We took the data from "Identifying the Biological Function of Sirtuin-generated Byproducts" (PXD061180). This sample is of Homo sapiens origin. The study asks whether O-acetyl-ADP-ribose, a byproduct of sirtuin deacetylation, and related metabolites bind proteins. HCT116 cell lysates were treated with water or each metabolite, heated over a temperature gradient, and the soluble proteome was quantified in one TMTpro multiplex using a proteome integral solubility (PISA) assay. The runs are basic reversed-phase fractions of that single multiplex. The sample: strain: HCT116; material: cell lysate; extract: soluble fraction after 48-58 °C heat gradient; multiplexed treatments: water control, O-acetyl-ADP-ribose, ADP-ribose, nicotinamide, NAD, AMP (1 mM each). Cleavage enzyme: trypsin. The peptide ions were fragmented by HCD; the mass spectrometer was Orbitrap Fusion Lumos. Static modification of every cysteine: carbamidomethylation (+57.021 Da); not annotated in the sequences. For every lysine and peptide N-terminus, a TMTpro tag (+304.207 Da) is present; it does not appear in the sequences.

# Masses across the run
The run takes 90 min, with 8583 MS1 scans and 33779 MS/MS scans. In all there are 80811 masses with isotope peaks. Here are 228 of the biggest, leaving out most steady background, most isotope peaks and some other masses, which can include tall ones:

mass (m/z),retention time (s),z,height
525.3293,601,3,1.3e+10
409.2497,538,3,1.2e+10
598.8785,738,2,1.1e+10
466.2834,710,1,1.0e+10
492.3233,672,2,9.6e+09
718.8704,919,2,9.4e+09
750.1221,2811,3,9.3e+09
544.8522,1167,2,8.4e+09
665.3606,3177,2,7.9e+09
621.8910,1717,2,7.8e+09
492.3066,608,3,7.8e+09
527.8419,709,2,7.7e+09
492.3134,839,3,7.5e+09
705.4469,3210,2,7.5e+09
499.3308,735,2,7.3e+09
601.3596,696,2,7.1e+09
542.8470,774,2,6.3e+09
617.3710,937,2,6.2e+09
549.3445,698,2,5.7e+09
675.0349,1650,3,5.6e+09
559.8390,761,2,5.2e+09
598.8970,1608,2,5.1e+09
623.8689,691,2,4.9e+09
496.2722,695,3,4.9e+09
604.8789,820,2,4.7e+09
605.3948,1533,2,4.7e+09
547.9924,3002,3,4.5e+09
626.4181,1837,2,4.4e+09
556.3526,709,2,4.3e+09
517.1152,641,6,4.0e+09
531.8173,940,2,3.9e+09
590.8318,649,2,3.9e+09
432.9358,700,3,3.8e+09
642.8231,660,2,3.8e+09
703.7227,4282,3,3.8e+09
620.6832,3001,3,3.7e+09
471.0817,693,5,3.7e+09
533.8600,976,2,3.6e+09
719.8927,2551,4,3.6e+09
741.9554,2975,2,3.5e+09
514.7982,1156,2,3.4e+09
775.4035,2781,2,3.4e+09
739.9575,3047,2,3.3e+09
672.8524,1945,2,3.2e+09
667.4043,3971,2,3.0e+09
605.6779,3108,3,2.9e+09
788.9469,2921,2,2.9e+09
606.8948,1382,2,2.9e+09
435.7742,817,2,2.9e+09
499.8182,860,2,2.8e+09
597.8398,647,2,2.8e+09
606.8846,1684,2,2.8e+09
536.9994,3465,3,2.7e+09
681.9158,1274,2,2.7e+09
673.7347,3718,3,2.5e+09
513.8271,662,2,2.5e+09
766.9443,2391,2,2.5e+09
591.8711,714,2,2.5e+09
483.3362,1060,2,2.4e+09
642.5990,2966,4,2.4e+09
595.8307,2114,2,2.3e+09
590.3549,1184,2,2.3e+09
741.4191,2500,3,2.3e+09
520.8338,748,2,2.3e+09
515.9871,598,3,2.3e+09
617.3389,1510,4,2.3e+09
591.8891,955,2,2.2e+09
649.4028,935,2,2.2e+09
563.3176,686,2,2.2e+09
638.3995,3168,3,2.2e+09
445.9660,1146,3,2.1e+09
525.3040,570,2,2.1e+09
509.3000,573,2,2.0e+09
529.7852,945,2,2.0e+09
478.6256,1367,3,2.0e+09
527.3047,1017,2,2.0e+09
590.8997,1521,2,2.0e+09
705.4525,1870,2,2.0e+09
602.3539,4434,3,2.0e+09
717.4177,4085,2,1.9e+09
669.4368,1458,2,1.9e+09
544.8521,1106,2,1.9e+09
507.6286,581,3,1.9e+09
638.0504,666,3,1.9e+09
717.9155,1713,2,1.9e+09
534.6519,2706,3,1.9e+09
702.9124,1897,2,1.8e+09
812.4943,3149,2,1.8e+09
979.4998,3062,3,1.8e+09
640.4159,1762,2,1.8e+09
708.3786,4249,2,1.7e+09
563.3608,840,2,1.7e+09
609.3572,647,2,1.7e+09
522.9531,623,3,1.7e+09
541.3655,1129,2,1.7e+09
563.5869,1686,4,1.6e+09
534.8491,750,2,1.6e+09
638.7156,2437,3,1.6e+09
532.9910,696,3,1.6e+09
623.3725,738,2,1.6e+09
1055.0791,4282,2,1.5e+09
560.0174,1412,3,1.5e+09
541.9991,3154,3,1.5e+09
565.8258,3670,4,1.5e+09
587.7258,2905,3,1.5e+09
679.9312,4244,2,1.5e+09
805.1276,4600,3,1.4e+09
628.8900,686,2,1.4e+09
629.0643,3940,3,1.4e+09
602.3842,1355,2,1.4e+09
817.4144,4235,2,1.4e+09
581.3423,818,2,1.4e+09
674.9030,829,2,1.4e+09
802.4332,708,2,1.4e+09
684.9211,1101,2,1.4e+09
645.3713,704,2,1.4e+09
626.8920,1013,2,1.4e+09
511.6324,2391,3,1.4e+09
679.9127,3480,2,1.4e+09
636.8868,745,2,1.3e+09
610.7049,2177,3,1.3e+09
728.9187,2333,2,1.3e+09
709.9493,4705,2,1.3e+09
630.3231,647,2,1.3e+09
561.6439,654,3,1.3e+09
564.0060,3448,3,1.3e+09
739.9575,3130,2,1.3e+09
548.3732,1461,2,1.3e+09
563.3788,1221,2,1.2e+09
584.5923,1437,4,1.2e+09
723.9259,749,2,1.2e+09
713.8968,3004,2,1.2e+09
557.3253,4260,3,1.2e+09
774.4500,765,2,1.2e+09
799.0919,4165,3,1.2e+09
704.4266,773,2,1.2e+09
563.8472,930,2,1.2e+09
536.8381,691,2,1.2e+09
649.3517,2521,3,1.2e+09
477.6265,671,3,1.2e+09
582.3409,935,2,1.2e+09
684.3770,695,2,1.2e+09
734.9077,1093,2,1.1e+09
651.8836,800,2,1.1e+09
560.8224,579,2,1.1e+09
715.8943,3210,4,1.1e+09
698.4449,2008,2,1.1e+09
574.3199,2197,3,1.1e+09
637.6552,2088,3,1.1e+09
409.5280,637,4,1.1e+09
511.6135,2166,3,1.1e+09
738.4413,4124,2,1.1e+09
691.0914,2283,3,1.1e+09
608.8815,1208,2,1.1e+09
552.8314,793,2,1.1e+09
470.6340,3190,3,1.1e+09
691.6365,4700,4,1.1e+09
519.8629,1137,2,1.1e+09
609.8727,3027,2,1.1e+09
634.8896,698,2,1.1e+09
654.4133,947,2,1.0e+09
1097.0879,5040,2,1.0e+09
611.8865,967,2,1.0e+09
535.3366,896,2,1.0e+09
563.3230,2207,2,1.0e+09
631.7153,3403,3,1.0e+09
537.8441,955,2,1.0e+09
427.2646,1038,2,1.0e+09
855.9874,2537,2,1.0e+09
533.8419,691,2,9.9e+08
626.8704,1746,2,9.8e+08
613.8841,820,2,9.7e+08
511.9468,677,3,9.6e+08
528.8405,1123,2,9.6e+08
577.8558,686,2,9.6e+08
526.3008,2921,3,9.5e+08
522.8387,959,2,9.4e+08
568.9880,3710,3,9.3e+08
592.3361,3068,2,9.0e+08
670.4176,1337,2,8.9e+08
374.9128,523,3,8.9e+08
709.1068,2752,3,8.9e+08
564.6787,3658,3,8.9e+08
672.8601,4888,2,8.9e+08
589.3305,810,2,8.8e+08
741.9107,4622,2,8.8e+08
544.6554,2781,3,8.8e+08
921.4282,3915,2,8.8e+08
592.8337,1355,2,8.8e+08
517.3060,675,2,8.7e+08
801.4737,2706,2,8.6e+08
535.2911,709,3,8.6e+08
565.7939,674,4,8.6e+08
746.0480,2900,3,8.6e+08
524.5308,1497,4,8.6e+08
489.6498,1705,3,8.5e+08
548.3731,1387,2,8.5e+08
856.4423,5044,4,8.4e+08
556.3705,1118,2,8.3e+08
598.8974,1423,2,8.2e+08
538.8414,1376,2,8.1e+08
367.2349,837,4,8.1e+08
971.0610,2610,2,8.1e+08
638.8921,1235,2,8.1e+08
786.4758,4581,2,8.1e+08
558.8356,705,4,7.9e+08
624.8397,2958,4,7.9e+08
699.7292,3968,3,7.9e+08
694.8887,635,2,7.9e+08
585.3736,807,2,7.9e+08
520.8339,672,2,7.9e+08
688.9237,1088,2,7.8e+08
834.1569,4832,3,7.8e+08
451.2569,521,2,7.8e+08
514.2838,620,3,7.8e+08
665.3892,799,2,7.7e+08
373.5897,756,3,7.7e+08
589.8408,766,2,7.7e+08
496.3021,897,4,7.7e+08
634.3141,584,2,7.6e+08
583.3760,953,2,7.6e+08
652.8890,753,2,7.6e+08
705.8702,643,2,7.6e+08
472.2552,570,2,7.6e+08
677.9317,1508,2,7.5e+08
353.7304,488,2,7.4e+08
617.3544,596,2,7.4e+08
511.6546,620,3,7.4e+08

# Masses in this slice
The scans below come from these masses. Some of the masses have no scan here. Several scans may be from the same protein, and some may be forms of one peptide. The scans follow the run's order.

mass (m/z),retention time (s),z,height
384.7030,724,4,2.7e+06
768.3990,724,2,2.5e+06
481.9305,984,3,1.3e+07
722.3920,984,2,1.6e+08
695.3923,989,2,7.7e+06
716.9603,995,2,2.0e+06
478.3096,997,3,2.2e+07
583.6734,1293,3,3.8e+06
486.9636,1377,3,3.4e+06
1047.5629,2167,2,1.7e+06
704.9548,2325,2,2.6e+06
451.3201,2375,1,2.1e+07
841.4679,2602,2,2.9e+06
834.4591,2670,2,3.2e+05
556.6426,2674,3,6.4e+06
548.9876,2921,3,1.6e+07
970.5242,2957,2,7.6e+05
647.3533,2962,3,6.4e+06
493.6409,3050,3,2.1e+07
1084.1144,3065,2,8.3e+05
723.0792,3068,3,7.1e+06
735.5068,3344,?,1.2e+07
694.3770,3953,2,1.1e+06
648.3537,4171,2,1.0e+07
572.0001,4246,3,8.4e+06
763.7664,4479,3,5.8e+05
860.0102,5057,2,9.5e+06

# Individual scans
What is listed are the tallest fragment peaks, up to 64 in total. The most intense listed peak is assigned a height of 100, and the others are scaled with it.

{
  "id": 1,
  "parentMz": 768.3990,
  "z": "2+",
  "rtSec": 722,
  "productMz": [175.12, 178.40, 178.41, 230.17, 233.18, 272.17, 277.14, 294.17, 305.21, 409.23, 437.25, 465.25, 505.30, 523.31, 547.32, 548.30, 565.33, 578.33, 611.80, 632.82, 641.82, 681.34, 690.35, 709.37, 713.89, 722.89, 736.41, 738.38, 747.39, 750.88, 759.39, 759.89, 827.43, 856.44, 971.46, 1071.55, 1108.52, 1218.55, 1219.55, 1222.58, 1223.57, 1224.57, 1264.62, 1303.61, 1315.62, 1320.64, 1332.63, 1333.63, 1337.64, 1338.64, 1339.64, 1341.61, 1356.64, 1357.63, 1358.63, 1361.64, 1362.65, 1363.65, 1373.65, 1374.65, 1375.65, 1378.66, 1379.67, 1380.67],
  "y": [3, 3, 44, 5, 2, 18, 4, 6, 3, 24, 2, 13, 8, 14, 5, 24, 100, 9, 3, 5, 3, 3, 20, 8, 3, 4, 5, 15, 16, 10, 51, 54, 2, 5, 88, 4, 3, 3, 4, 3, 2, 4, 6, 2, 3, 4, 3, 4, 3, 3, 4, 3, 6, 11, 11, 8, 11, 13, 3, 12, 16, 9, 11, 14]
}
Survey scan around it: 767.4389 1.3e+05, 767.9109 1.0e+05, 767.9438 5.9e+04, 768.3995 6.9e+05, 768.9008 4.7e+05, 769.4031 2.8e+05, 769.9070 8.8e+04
Putative IDs:
  CLMFDHRPR	0.99
Source protein: Threonine--tRNA ligase 1, cytoplasmic (TARS1, P26639)
What each peak is: y1 at 175.12 | y2 at 272.17 | y4 at 565.33 | y6 at 827.43 | y8 at 1071.55 | b1 at 465.25 | b2 at 578.33 | b3 at 709.37 | b4 at 856.44 | b5 at 971.46 | b6 at 1108.52 | b7 at 1264.62 | b7^2 at 632.82 | b8^2 at 681.34 | y4-H2O at 547.32 | y4-NH3 at 548.30 | a1 at 437.25 | precursor-H2O^2 at 759.39 | precursor-NH3^2 at 759.89 | int HR at 294.17 | tag ion at 305.21

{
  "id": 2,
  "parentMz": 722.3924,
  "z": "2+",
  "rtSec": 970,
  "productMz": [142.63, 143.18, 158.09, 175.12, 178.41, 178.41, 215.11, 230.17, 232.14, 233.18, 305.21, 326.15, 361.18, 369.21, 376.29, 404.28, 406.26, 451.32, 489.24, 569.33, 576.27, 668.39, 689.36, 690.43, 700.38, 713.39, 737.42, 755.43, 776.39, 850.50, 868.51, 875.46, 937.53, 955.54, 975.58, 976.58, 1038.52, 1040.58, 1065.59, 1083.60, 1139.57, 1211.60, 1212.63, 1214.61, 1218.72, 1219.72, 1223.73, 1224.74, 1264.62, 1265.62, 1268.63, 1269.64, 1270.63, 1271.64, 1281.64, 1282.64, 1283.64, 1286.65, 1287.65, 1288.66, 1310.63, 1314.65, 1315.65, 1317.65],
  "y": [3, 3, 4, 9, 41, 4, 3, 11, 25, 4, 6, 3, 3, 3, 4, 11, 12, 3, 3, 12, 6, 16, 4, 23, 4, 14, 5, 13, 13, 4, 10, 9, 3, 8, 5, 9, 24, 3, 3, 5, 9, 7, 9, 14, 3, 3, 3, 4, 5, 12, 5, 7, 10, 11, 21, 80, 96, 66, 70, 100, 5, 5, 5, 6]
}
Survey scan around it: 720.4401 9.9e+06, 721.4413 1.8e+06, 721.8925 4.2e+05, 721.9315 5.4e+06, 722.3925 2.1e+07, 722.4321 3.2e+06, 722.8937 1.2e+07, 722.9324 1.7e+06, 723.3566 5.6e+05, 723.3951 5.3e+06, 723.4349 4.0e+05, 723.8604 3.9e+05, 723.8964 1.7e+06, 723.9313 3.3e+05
Putative IDs:
  TYVSLSQEGR	0.99
Source protein: Cytosolic acyl coenzyme A thioester hydrolase (ACOT7, O00154)
What each peak is: y1 at 175.12 | y2 at 232.14 | y3 at 361.18 | y4 at 489.24 | y5 at 576.27 | y6 at 689.36 | y7 at 776.39 | y8 at 875.46 | y9 at 1038.52 | b1 at 406.26 | b2 at 569.33 | b3 at 668.39 | b4 at 755.43 | b5 at 868.51 | b6 at 955.54 | b7 at 1083.60 | y1-NH3 at 158.09 | y2-NH3 at 215.11 | b4-H2O at 737.42 | b5-H2O at 850.50 | b6-H2O at 937.53 | b7-H2O at 1065.59 | precursor-H2O^2 at 713.39 | tag ion at 305.21

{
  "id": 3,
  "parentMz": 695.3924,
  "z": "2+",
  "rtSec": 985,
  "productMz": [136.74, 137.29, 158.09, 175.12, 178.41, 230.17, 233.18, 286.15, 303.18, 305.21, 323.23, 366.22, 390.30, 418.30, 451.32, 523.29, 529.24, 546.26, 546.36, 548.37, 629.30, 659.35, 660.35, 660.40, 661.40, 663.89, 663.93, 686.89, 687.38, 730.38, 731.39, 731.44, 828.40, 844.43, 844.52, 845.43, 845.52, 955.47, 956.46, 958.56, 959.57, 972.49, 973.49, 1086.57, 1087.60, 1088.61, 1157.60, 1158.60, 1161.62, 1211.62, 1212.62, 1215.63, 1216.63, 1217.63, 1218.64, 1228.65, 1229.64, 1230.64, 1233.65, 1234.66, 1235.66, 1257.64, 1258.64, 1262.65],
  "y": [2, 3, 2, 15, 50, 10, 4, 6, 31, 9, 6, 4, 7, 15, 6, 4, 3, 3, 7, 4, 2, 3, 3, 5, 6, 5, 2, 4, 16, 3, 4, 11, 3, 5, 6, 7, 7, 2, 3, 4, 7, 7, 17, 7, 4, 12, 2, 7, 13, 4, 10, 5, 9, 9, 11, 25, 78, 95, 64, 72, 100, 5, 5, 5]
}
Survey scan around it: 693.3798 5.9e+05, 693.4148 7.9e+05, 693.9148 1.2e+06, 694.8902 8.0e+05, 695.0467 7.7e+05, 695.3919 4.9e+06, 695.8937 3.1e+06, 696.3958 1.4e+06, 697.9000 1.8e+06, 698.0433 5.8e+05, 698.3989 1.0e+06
Putative IDs:
  LQNALNEQR	0.99
Source protein: Nuclear mitotic apparatus protein 1 (NUMA1, Q14980)
What each peak is: y1 at 175.12 | y2 at 303.18 | y4 at 546.26 | y5 at 659.35 | y6 at 730.38 | y7 at 844.43 | y8 at 972.49 | b1 at 418.30 | b2 at 546.36 | b3 at 660.40 | b4 at 731.44 | b5 at 844.52 | b6 at 958.56 | b7 at 1087.60 | y1-NH3 at 158.09 | y2-NH3 at 286.15 | y4-NH3 at 529.24 | a1 at 390.30 | tag ion at 305.21

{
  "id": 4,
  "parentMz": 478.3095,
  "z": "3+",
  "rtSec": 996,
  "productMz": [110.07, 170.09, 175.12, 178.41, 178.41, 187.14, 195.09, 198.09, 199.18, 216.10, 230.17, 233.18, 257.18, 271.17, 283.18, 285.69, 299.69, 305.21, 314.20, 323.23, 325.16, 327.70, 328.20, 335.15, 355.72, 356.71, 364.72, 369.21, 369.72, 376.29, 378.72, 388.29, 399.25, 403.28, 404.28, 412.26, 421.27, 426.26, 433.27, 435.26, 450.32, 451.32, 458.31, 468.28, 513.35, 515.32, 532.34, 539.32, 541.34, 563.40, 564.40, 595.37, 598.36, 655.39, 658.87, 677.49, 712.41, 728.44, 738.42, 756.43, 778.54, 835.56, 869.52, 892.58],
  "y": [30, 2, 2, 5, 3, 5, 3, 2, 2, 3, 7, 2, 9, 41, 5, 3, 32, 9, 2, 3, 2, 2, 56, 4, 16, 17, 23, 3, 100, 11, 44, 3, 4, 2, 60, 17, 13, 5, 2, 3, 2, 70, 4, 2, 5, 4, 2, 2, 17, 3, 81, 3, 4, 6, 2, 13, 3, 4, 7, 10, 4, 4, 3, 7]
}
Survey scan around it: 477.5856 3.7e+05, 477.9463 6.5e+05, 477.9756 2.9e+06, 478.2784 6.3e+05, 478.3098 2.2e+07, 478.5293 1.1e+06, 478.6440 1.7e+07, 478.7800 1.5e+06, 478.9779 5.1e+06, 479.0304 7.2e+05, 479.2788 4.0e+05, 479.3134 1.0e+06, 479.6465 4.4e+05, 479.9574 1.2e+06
Putative IDs:
  VHGGTILK	0.99
Source protein: Cytosolic acyl coenzyme A thioester hydrolase (ACOT7, O00154)
What each peak is: y1 at 451.32 | y2 at 564.40 | y3 at 677.49 | y4 at 778.54 | y5 at 835.56 | y6 at 892.58 | y7^2 at 515.32 | b1 at 404.28 | b2 at 541.34 | b2^2 at 271.17 | b3 at 598.36 | b3^2 at 299.69 | b4 at 655.39 | b4^2 at 328.20 | b5 at 756.43 | b5^2 at 378.72 | b6 at 869.52 | b6^2 at 435.26 | b5-H2O at 738.42 | b5-H2O^2 at 369.72 | b6-H2O^2 at 426.26 | a1 at 376.29 | a2 at 513.35 | a5 at 728.44 | int HG at 195.09 | int GGT-H2O at 198.09 | int GGT at 216.10 | immonium H at 110.07 | tag ion at 305.21

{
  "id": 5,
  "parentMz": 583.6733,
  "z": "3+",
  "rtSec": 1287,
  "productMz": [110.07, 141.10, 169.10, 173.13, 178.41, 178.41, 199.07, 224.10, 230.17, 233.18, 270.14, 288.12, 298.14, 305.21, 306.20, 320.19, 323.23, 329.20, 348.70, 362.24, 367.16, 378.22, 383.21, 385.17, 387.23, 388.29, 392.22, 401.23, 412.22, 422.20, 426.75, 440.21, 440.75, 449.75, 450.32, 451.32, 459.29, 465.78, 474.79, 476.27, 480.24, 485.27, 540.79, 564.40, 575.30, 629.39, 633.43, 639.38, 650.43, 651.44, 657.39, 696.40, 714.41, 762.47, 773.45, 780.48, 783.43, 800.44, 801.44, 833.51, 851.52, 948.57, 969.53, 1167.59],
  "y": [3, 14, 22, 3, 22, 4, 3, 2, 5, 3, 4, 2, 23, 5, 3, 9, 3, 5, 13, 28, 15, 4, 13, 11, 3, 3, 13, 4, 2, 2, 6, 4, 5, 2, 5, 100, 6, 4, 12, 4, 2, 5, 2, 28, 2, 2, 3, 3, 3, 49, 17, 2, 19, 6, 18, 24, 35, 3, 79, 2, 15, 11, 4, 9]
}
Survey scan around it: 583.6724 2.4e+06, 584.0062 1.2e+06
Putative IDs:
  GPPTGSPAESIK	0.99
Source protein: Isoform 3 of Ataxin-7 (ATXN7, O15265-3) (or a close relative)
What each peak is: y1 at 451.32 | y2 at 564.40 | y3 at 651.44 | y4 at 780.48 | y5 at 851.52 | y6 at 948.57 | y6^2 at 474.79 | b1 at 362.24 | b2 at 459.29 | b4 at 657.39 | b5 at 714.41 | b6 at 801.44 | b8 at 969.53 | y3-H2O at 633.43 | y4-H2O at 762.47 | y5-H2O at 833.51 | y6-H2O^2 at 465.78 | b4-H2O at 639.38 | b5-H2O at 696.40 | b6-H2O at 783.43 | b10-H2O at 1167.59 | a4 at 629.39 | a6 at 773.45 | int PA-CO at 141.10 | int PA at 169.10 | int AES at 288.12 | int PAE at 298.14 | int SPAE at 385.17 | int PPTGS at 440.21 | tag ion at 305.21

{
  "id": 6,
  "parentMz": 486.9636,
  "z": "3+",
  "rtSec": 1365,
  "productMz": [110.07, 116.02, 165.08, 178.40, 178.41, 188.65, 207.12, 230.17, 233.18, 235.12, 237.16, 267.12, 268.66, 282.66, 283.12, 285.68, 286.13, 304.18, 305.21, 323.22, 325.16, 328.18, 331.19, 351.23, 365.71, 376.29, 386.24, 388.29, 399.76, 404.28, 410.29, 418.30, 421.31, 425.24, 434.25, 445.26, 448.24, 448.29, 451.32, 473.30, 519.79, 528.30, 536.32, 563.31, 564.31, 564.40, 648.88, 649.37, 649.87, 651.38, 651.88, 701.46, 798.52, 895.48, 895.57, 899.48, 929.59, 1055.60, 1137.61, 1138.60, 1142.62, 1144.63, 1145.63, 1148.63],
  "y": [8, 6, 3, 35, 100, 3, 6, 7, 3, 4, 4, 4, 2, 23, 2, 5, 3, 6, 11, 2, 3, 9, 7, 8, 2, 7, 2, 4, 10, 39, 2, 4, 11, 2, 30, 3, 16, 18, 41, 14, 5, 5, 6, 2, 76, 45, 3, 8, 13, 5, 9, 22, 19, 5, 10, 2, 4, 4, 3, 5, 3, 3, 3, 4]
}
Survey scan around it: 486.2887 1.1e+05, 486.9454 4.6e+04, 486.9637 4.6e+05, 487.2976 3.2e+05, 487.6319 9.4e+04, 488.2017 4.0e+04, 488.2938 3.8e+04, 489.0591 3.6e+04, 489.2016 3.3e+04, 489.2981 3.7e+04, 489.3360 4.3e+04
Putative IDs:
  VCPPHLK	0.99
Source protein: Nuclear mitotic apparatus protein 1 (NUMA1, Q14980)
What each peak is: y1 at 451.32 | y2 at 564.40 | y3 at 701.46 | y3^2 at 351.23 | y4 at 798.52 | y4^2 at 399.76 | y5 at 895.57 | y5^2 at 448.29 | y6 at 1055.60 | y6^2 at 528.30 | b1 at 404.28 | b2 at 564.31 | b5 at 895.48 | b5^2 at 448.24 | y6-NH3^2 at 519.79 | a1 at 376.29 | a2 at 536.32 | int PH-CO at 207.12 | int PH at 235.12 | int PPHL at 445.26 | immonium H at 110.07 | tag ion at 305.21

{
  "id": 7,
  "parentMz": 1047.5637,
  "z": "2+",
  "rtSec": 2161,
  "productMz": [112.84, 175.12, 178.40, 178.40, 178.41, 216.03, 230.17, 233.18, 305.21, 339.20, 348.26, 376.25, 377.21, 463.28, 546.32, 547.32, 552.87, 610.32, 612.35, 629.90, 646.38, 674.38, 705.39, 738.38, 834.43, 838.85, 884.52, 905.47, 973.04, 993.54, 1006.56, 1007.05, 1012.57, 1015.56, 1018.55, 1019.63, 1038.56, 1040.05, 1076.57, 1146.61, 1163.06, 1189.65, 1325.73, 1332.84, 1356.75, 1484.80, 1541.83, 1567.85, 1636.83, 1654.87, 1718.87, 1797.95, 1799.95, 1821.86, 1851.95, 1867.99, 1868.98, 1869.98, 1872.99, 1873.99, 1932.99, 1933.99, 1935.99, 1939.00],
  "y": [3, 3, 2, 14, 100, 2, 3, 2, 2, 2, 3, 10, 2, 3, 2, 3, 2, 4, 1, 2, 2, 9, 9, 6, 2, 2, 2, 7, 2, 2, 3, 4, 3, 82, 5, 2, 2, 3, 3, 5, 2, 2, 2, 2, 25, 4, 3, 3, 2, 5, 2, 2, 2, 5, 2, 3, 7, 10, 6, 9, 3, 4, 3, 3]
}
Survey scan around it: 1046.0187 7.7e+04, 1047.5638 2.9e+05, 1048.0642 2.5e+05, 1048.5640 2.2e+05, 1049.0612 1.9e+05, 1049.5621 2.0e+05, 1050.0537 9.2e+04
Putative IDs:
  ASM[+15.9949]QPIQIAEGTGITTR	0.99
Source protein: Nuclear mitotic apparatus protein 1 (NUMA1, Q14980)
What each peak is: y1 at 175.12 | y3 at 377.21 | y5 at 547.32 | y7 at 705.39 | y8 at 834.43 | y9 at 905.47 | y10 at 1018.55 | y11 at 1146.61 | y13 at 1356.75 | y14 at 1484.80 | y16 at 1718.87 | b1 at 376.25 | b2 at 463.28 | b3 at 610.32 | b4 at 738.38 | b7 at 1076.57 | b8 at 1189.65 | y15-CH4SO at 1567.85 | y16-CH4SO at 1654.87 | b3-CH4SO at 546.32 | b4-CH4SO at 674.38 | b6-CH4SO at 884.52 | b7-CH4SO at 1012.57 | b10-CH4SO at 1325.73 | a1 at 348.26 | precursor-CH4SO^2 at 1015.56 | precursor-H2O^2 at 1038.56 | int QPI at 339.20 | tag ion at 305.21

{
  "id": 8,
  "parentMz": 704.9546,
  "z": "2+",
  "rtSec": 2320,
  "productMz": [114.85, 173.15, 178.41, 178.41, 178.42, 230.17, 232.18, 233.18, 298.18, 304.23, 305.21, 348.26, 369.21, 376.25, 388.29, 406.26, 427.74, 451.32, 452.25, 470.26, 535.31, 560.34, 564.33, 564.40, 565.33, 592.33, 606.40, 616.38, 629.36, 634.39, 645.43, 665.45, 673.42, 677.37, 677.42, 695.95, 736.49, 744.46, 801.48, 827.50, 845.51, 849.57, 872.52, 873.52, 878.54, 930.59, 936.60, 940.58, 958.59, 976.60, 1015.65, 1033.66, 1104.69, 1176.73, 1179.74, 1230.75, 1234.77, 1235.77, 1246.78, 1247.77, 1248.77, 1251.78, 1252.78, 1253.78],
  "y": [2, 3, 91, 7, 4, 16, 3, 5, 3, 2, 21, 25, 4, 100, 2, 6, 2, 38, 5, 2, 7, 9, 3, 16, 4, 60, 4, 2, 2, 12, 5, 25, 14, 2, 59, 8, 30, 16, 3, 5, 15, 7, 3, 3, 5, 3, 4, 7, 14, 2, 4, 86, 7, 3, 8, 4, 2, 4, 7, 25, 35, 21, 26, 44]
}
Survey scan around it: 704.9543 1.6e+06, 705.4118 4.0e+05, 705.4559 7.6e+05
Putative IDs:
  APSIATIK	0.50
  APSLATLK	0.50
Source protein: Rapamycin-insensitive companion of mTOR (RICTOR, Q6R327) (or a close relative)
What each peak is, taking the likeliest candidate: y1 at 451.32 | y2 at 564.40 | y3 at 665.45 | y4 at 736.49 | y5 at 849.57 | y6 at 936.60 | y7 at 1033.66 | b1 at 376.25 | b3 at 560.34 | b4 at 673.42 | b5 at 744.46 | b6 at 845.51 | b7 at 958.59 | y7-H2O at 1015.65 | b6-H2O at 827.50 | b7-H2O at 940.58 | a1 at 348.26 | a4 at 645.43 | a7 at 930.59 | precursor-H2O^2 at 695.95 | int PSI at 298.18 | int PSIA at 369.21 | int PSIAT at 470.26 | tag ion at 305.21

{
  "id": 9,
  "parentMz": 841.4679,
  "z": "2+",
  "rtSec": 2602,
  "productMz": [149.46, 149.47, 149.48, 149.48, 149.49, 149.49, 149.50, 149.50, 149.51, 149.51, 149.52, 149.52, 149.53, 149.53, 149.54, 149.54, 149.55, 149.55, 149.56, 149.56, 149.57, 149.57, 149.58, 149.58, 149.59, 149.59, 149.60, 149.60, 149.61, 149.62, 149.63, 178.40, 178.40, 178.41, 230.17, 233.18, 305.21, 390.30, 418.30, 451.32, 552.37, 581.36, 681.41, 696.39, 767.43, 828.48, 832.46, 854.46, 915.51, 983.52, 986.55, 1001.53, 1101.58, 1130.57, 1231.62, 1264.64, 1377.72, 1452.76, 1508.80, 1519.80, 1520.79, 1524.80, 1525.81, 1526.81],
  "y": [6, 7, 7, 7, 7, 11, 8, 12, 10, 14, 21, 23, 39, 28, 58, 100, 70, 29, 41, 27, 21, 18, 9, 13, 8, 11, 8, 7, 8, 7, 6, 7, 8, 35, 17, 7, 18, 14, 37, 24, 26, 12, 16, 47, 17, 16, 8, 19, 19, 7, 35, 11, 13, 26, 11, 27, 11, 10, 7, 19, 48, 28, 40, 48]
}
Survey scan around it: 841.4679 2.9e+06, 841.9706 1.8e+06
Putative IDs:
  LYDASFETK	0.99
Source protein: Destrin (DSTN, P60981)
What each peak is: y1 at 451.32 | y2 at 552.37 | y3 at 681.41 | y4 at 828.48 | y5 at 915.51 | y6 at 986.55 | y7 at 1101.58 | y8 at 1264.64 | b1 at 418.30 | b2 at 581.36 | b3 at 696.39 | b4 at 767.43 | b5 at 854.46 | b6 at 1001.53 | b7 at 1130.57 | b8 at 1231.62 | b6-H2O at 983.52 | a1 at 390.30 | precursor-H2O^2 at 832.46 | tag ion at 305.21

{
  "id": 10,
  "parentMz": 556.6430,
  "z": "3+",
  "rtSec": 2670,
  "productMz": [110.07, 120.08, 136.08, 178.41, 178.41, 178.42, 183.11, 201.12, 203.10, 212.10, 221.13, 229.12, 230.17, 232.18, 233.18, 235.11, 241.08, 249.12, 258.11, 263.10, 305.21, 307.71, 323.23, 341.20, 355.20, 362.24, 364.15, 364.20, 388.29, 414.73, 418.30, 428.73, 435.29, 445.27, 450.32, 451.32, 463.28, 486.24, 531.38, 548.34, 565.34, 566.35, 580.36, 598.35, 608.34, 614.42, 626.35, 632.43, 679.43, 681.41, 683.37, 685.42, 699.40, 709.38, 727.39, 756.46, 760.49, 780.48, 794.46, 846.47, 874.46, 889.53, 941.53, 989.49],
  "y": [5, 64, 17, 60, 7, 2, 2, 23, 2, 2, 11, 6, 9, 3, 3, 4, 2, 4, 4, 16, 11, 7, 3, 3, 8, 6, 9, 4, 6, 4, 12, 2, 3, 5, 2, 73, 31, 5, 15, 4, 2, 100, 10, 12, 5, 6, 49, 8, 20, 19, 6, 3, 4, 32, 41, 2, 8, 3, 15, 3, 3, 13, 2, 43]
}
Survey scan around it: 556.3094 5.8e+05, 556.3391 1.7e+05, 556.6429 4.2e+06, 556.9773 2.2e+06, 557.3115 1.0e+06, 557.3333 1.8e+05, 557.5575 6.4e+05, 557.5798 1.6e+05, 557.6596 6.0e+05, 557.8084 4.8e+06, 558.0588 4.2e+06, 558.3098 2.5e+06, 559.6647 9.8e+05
Putative IDs:
  GTYTFDIDK	0.99
Source protein: Transforming acidic coiled-coil-containing protein 2 (TACC2, O95359)
What each peak is: y1 at 451.32 | y2 at 566.35 | y3 at 679.43 | y4 at 794.46 | y5 at 941.53 | b1 at 362.24 | b2 at 463.28 | b3 at 626.35 | b4 at 727.39 | b5 at 874.46 | b6 at 989.49 | y2-H2O at 548.34 | b2-H2O at 445.27 | b3-H2O at 608.34 | b4-H2O at 709.38 | a2 at 435.29 | a3 at 598.35 | a4 at 699.40 | a5 at 846.47 | int DI-CO at 201.12 | int TF-CO at 221.13 | int DI at 229.12 | int FD-CO at 235.11 | int TF at 249.12 | int FD at 263.10 | int TFD at 364.15 | immonium F at 120.08 | immonium Y at 136.08 | tag ion at 305.21
Probable co-eluting peptide: LLTQEVTEK (3+, m/z 557.01): b2 at 531.38 | y2 at 580.36 | b3 at 632.43 | y3 at 681.41 | b4 at 760.49 | y4 at 780.48 | b5 at 889.53

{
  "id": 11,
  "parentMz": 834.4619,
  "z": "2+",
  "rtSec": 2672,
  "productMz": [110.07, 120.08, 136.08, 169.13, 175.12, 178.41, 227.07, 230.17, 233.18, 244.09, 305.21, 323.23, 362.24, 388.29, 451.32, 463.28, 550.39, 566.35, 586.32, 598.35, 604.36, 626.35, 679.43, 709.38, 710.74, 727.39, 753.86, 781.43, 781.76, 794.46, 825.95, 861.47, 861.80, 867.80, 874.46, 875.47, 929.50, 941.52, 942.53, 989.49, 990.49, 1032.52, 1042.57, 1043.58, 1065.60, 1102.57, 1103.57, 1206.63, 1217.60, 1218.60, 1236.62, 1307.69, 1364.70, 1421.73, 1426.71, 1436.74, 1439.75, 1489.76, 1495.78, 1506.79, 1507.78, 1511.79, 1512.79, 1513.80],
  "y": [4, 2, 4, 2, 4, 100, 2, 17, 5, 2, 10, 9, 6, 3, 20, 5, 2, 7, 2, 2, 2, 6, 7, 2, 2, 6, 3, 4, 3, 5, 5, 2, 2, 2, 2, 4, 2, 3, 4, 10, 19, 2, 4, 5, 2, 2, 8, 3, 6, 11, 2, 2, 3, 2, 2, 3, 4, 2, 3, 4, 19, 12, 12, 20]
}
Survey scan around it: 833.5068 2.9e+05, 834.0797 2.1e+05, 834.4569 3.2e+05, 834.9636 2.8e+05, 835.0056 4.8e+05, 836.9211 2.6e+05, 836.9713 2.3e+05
Same neutral mass as scan 10, in a different charge state and at about the same time. Recurring here: scan 10's b4, b5, b6, y1, y2, y3, y4 and y5.
Putative IDs:
  GTYTFDIDK	0.99
Source protein: Transforming acidic coiled-coil-containing protein 2 (TACC2, O95359)
What each peak is: y1 at 451.32 | y2 at 566.35 | y3 at 679.43 | y4 at 794.46 | y5 at 941.52 | y6 at 1042.57 | b1 at 362.24 | b2 at 463.28 | b3 at 626.35 | b4 at 727.39 | b5 at 874.46 | b6 at 989.49 | b7 at 1102.57 | b8 at 1217.60 | b4-H2O at 709.38 | a3 at 598.35 | precursor-NH3^2 at 825.95 | immonium F at 120.08 | immonium Y at 136.08 | tag ion at 305.21 | y6 isotope at 1043.58

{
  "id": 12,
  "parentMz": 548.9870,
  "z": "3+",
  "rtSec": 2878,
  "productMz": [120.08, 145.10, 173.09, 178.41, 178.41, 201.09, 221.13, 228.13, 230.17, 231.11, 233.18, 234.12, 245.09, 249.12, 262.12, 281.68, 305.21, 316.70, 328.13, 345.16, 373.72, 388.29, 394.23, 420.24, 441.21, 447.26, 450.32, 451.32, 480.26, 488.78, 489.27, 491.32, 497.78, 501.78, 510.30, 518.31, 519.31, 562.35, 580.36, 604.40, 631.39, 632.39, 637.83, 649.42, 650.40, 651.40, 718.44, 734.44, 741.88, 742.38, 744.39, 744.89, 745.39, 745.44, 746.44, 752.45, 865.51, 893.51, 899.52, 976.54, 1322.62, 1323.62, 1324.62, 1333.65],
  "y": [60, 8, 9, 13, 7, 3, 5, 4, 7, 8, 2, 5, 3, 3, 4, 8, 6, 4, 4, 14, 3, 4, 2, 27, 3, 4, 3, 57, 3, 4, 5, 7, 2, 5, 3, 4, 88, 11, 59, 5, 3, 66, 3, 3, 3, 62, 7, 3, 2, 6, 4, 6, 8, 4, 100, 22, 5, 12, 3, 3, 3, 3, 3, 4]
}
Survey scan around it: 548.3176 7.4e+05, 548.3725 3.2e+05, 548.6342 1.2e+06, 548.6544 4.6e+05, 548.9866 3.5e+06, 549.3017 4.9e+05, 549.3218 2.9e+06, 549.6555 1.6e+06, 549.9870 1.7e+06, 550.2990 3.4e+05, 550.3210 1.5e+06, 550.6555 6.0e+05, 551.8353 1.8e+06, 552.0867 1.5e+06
Putative IDs:
  DVINFTAEK	0.99
Source protein: Molybdopterin synthase catalytic subunit (MOCS2, O96007)
What each peak is: y1 at 451.32 | y2 at 580.36 | y3 at 651.40 | y4 at 752.45 | y5 at 899.52 | b1 at 420.24 | b2 at 519.31 | b3 at 632.39 | b4 at 746.44 | b5 at 893.51 | y2-H2O at 562.35 | y2-H2O^2 at 281.68 | y4-H2O at 734.44 | b6-H2O at 976.54 | a2 at 491.32 | a3 at 604.40 | a4 at 718.44 | a5 at 865.51 | int TA-CO at 145.10 | int TA at 173.09 | int AE at 201.09 | int FT-CO at 221.13 | int IN at 228.13 | int FT-H2O at 231.11 | int NF-CO at 234.12 | int FT at 249.12 | int NF at 262.12 | immonium F at 120.08 | tag ion at 305.21

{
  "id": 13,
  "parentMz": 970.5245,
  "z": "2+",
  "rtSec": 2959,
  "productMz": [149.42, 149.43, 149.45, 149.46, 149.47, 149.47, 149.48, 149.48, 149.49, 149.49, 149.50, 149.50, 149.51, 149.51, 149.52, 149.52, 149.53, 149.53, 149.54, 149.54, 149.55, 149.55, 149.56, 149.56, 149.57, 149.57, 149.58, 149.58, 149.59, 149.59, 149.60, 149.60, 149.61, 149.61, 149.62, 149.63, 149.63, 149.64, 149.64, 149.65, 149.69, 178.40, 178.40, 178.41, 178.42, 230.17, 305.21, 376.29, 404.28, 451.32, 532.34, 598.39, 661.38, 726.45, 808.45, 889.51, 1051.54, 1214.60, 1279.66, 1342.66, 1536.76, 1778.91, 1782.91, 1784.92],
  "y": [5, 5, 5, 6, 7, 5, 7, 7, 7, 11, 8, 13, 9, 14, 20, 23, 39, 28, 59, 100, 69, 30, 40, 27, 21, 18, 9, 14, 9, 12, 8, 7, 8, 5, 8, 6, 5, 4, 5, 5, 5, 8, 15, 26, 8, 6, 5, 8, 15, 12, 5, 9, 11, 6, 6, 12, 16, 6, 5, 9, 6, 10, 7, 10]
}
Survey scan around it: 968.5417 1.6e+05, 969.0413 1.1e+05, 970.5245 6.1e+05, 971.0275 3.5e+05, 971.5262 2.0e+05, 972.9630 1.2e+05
Putative IDs:
  VQEFQDYQFK	0.90
Source protein: tRNA (guanine(6)-N(2))-methyltransferase THUMP3 (THUMPD3, Q9BV44)
What each peak is: y1 at 451.32 | y2 at 598.39 | y3 at 726.45 | y4 at 889.51 | y7 at 1279.66 | y9 at 1536.76 | b1 at 404.28 | b2 at 532.34 | b3 at 661.38 | b4 at 808.45 | b6 at 1051.54 | b7 at 1214.60 | b8 at 1342.66 | a1 at 376.29 | tag ion at 305.21

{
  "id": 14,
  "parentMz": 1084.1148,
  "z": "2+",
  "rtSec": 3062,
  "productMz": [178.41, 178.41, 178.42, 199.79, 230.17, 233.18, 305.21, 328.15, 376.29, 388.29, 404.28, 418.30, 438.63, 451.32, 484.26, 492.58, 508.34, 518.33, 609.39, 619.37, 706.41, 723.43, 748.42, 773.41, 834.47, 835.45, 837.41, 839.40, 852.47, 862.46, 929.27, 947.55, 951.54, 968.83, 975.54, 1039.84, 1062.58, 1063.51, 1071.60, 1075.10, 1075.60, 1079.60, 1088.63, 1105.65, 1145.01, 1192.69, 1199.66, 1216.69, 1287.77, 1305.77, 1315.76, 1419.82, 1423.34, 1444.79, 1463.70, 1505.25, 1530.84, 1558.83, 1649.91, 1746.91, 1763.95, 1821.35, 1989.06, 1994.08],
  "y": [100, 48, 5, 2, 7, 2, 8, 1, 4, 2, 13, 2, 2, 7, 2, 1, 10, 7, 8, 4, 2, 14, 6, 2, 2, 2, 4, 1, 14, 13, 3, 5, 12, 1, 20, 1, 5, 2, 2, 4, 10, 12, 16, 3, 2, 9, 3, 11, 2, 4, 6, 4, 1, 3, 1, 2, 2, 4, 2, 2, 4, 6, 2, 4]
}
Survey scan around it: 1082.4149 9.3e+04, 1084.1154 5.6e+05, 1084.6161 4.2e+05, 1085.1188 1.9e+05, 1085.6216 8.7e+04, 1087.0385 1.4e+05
Putative IDs:
  VNTENLLQVENTGK	0.99
Source protein: Phenazine biosynthesis-like domain-containing protein (PBLD, P30039)
What each peak is: y1 at 451.32 | y2 at 508.34 | y3 at 609.39 | y4 at 723.43 | y5 at 852.47 | y6 at 951.54 | y7 at 1079.60 | y8 at 1192.69 | y9 at 1305.77 | y10 at 1419.82 | y12 at 1649.91 | y13 at 1763.95 | b1 at 404.28 | b2 at 518.33 | b3 at 619.37 | b4 at 748.42 | b5 at 862.46 | b6 at 975.54 | b7 at 1088.63 | b8 at 1216.69 | b9 at 1315.76 | b10 at 1444.79 | b11 at 1558.83 | y4-NH3 at 706.41 | y5-H2O at 834.47 | y5-NH3 at 835.45 | y7-NH3 at 1062.58 | y9-H2O at 1287.77 | y11-H2O at 1530.84 | y13-NH3 at 1746.91 | b7-NH3 at 1071.60 | b8-NH3 at 1199.66 | a1 at 376.29 | a6 at 947.55 | precursor-H2O^2 at 1075.10 | precursor-NH3^2 at 1075.60 | tag ion at 305.21

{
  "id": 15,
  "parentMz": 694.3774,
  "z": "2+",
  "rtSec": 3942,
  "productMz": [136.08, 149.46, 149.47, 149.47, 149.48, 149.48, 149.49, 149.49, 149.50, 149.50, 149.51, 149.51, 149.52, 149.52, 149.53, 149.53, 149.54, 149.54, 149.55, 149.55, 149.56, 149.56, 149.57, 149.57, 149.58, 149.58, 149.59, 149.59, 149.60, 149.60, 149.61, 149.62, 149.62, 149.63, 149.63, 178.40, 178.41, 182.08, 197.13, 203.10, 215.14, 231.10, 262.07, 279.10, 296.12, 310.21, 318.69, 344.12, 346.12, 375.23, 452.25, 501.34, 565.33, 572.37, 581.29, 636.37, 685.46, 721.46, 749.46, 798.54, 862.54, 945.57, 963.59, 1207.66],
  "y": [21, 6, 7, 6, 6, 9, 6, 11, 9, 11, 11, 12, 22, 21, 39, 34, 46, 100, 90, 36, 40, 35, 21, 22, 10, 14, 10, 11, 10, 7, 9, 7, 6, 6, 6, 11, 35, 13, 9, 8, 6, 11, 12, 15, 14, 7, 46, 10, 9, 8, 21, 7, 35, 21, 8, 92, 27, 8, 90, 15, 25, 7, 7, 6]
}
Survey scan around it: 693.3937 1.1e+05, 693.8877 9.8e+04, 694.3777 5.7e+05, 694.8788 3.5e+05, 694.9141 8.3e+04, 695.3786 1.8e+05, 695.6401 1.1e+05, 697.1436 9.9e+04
Putative IDs:
  M[+15.9949]IAILTENY	0.99
Source protein: Threonine--tRNA ligase 1, cytoplasmic (TARS1, P26639)
What each peak is: y1 at 182.08 | y2 at 296.12 | b1 at 452.25 | b2 at 565.33 | b3 at 636.37 | b4 at 749.46 | b5 at 862.54 | b6 at 963.59 | y2-NH3 at 279.10 | b2-CH4SO at 501.34 | b3-CH4SO at 572.37 | b4-CH4SO at 685.46 | b5-CH4SO at 798.54 | b6-H2O at 945.57 | a4 at 721.46 | immonium Y at 136.08

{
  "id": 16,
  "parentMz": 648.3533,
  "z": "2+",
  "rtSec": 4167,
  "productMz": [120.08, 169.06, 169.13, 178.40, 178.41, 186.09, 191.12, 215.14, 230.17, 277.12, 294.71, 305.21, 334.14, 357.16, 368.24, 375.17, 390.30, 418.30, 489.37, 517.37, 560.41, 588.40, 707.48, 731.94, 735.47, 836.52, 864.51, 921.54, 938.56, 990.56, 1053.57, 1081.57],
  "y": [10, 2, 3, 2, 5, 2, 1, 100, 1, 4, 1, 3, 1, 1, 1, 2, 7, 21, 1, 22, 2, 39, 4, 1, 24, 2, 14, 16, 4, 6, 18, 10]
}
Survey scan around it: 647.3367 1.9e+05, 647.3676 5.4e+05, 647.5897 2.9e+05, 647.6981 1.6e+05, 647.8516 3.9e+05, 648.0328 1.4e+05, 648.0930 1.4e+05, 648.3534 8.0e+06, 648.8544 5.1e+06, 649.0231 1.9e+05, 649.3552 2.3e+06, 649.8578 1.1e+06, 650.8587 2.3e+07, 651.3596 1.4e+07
Putative IDs:
  IVAFEGCPV	0.99
Source protein: Destrin (DSTN, P60981)
What each peak is: y2 at 215.14 | y3 at 375.17 | b1 at 418.30 | b2 at 517.37 | b3 at 588.40 | b4 at 735.47 | b5 at 864.51 | b6 at 921.54 | b7 at 1081.57 | y3-H2O at 357.16 | a1 at 390.30 | a2 at 489.37 | a3 at 560.41 | a4 at 707.48 | a5 at 836.52 | a7 at 1053.57 | int FE at 277.12 | int FEG at 334.14 | immonium F at 120.08 | tag ion at 305.21

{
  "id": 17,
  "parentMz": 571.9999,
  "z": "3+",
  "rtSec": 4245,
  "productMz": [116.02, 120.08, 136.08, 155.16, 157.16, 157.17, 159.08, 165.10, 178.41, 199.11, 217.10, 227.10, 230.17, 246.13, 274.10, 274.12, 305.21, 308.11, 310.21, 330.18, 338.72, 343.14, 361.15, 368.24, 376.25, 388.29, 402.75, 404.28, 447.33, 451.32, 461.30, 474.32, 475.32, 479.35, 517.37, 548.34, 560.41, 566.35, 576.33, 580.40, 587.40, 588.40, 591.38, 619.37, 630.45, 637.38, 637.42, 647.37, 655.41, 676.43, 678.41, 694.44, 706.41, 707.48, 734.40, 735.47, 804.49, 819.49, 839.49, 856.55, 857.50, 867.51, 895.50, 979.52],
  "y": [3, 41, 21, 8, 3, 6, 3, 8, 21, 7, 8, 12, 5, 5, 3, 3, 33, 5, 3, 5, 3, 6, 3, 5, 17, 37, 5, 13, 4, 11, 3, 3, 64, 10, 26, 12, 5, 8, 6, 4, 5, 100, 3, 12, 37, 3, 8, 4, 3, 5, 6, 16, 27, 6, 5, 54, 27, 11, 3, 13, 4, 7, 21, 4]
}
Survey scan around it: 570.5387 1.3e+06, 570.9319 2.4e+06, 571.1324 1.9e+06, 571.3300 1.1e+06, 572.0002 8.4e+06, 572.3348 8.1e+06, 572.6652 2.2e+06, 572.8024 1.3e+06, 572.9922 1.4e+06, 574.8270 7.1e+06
Putative IDs: none found

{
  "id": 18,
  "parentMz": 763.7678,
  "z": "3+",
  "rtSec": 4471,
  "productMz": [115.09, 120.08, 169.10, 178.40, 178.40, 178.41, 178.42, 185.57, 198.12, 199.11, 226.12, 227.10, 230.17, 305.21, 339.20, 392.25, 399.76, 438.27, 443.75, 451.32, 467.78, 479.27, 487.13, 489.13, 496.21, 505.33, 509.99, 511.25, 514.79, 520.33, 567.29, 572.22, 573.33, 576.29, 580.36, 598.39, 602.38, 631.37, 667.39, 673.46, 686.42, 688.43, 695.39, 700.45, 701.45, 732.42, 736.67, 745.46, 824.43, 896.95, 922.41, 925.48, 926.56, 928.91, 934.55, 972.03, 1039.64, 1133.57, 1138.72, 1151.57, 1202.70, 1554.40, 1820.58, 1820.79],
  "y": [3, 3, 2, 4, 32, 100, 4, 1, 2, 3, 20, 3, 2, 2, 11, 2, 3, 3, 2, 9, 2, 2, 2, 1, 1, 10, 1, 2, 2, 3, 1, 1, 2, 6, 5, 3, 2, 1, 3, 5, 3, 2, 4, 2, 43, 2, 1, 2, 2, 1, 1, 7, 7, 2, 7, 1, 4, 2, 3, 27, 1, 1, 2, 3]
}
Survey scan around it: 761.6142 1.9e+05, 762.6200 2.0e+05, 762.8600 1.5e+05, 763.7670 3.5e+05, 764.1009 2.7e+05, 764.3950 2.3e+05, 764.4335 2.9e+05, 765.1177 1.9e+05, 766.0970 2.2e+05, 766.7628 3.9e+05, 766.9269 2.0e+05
Putative IDs:
  SLPVPQLVPETEDEK	0.99
Source protein: Cytosolic acyl coenzyme A thioester hydrolase (ACOT7, O00154)
What each peak is: y1 at 451.32 | y2 at 580.36 | y3 at 695.39 | y4 at 824.43 | y5 at 925.48 | y7 at 1151.57 | y7^2 at 576.29 | b1 at 392.25 | b2 at 505.33 | b3 at 602.38 | b4 at 701.45 | b6 at 926.56 | b7 at 1039.64 | b8 at 1138.72 | y7-H2O at 1133.57 | y7-H2O^2 at 567.29 | a4 at 673.46 | int PQL at 339.20 | int VPQL at 438.27 | int PETED at 572.22 | tag ion at 305.21

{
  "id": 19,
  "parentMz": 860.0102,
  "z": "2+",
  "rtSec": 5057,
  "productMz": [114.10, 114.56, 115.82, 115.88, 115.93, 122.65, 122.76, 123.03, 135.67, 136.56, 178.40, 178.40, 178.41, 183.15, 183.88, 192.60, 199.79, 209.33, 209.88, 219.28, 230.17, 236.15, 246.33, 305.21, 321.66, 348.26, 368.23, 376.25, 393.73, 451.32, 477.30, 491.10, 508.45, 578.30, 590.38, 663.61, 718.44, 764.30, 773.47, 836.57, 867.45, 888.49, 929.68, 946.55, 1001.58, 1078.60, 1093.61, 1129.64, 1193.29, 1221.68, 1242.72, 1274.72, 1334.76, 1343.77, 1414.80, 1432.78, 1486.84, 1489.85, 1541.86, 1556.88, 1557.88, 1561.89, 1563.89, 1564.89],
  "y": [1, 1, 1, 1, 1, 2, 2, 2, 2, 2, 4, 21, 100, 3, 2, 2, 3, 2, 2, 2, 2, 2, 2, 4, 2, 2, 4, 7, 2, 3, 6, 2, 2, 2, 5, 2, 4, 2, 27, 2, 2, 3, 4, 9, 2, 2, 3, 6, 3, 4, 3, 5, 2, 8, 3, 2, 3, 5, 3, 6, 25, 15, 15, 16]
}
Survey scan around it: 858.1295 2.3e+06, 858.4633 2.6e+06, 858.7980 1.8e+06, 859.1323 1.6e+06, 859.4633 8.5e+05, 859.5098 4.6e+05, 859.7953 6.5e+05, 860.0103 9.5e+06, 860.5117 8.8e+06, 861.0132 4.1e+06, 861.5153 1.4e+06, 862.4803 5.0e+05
Putative IDs:
  ATIQLDFQLPIR	0.99
Source protein: Threonine--tRNA ligase 1, cytoplasmic (TARS1, P26639) (or a close relative)
What each peak is: y6 at 773.47 | y7 at 888.49 | y8 at 1001.58 | y9 at 1129.64 | y10 at 1242.72 | y11 at 1343.77 | b1 at 376.25 | b2 at 477.30 | b3 at 590.38 | b4 at 718.44 | b6 at 946.55 | b7 at 1093.61 | b8 at 1221.68 | b9 at 1334.76 | y3-NH3 at 368.23 | a1 at 348.26 | tag ion at 305.21

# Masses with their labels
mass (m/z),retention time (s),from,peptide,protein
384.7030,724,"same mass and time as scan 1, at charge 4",CLMFDHRPR,TARS1
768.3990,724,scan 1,CLMFDHRPR,TARS1
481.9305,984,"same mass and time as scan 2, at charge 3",TYVSLSQEGR,ACOT7
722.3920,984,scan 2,TYVSLSQEGR,ACOT7
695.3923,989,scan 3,LQNALNEQR,NUMA1
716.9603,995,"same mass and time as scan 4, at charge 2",VHGGTILK,ACOT7
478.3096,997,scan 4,VHGGTILK,ACOT7
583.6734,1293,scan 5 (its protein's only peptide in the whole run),GPPTGSPAESIK,ATXN7 (or a close relative) (rests on one peptide)
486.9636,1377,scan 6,VCPPHLK,NUMA1
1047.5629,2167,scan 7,ASM[+15.9949]QPIQIAEGTGITTR,NUMA1
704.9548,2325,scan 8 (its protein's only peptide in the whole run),APSIATIK (I or L uncertain),RICTOR (or a close relative) (rests on one peptide)
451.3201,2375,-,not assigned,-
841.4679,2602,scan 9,LYDASFETK,DSTN
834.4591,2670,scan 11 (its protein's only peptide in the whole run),GTYTFDIDK,TACC2 (rests on one peptide)
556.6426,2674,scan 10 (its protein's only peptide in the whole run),GTYTFDIDK,TACC2 (rests on one peptide)
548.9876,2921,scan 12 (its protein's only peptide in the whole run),DVINFTAEK,MOCS2 (rests on one peptide)
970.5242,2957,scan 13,VQEFQDYQFK,THUMPD3
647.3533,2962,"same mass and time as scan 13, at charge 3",VQEFQDYQFK,THUMPD3
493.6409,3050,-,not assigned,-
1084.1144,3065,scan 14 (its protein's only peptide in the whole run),VNTENLLQVENTGK,PBLD (rests on one peptide)
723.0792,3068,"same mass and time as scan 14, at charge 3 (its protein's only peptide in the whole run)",VNTENLLQVENTGK,PBLD (rests on one peptide)
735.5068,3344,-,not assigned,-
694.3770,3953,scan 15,M[+15.9949]IAILTENY,TARS1
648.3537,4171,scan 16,IVAFEGCPV,DSTN
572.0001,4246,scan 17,not assigned,-
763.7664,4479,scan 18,SLPVPQLVPETEDEK,ACOT7
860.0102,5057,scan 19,ATIQLDFQLPIR,TARS1 (or a close relative)

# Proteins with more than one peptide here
- Scans 1, 15 and 19: 3 peptides of Threonine--tRNA ligase 1, cytoplasmic (TARS1, P26639). These scans cover residues 417-425, 559-570 and 600-608 of its 723 residues. 1 of the peptides could also come from a close relative.
- Scans 2, 4 and 18: 3 peptides of Cytosolic acyl coenzyme A thioester hydrolase (ACOT7, O00154). These scans cover residues 71-78 and 331-355 of its 380 residues.
- Scans 3, 6 and 7: 3 peptides of Nuclear mitotic apparatus protein 1 (NUMA1, Q14980). These scans cover residues 1034-1042, 1929-1935 and 1968-1984 of its 2115 residues.
- Scans 9 and 16: 2 peptides of Destrin (DSTN, P60981). These scans cover residues 84-92 and 157-165 of its 165 residues.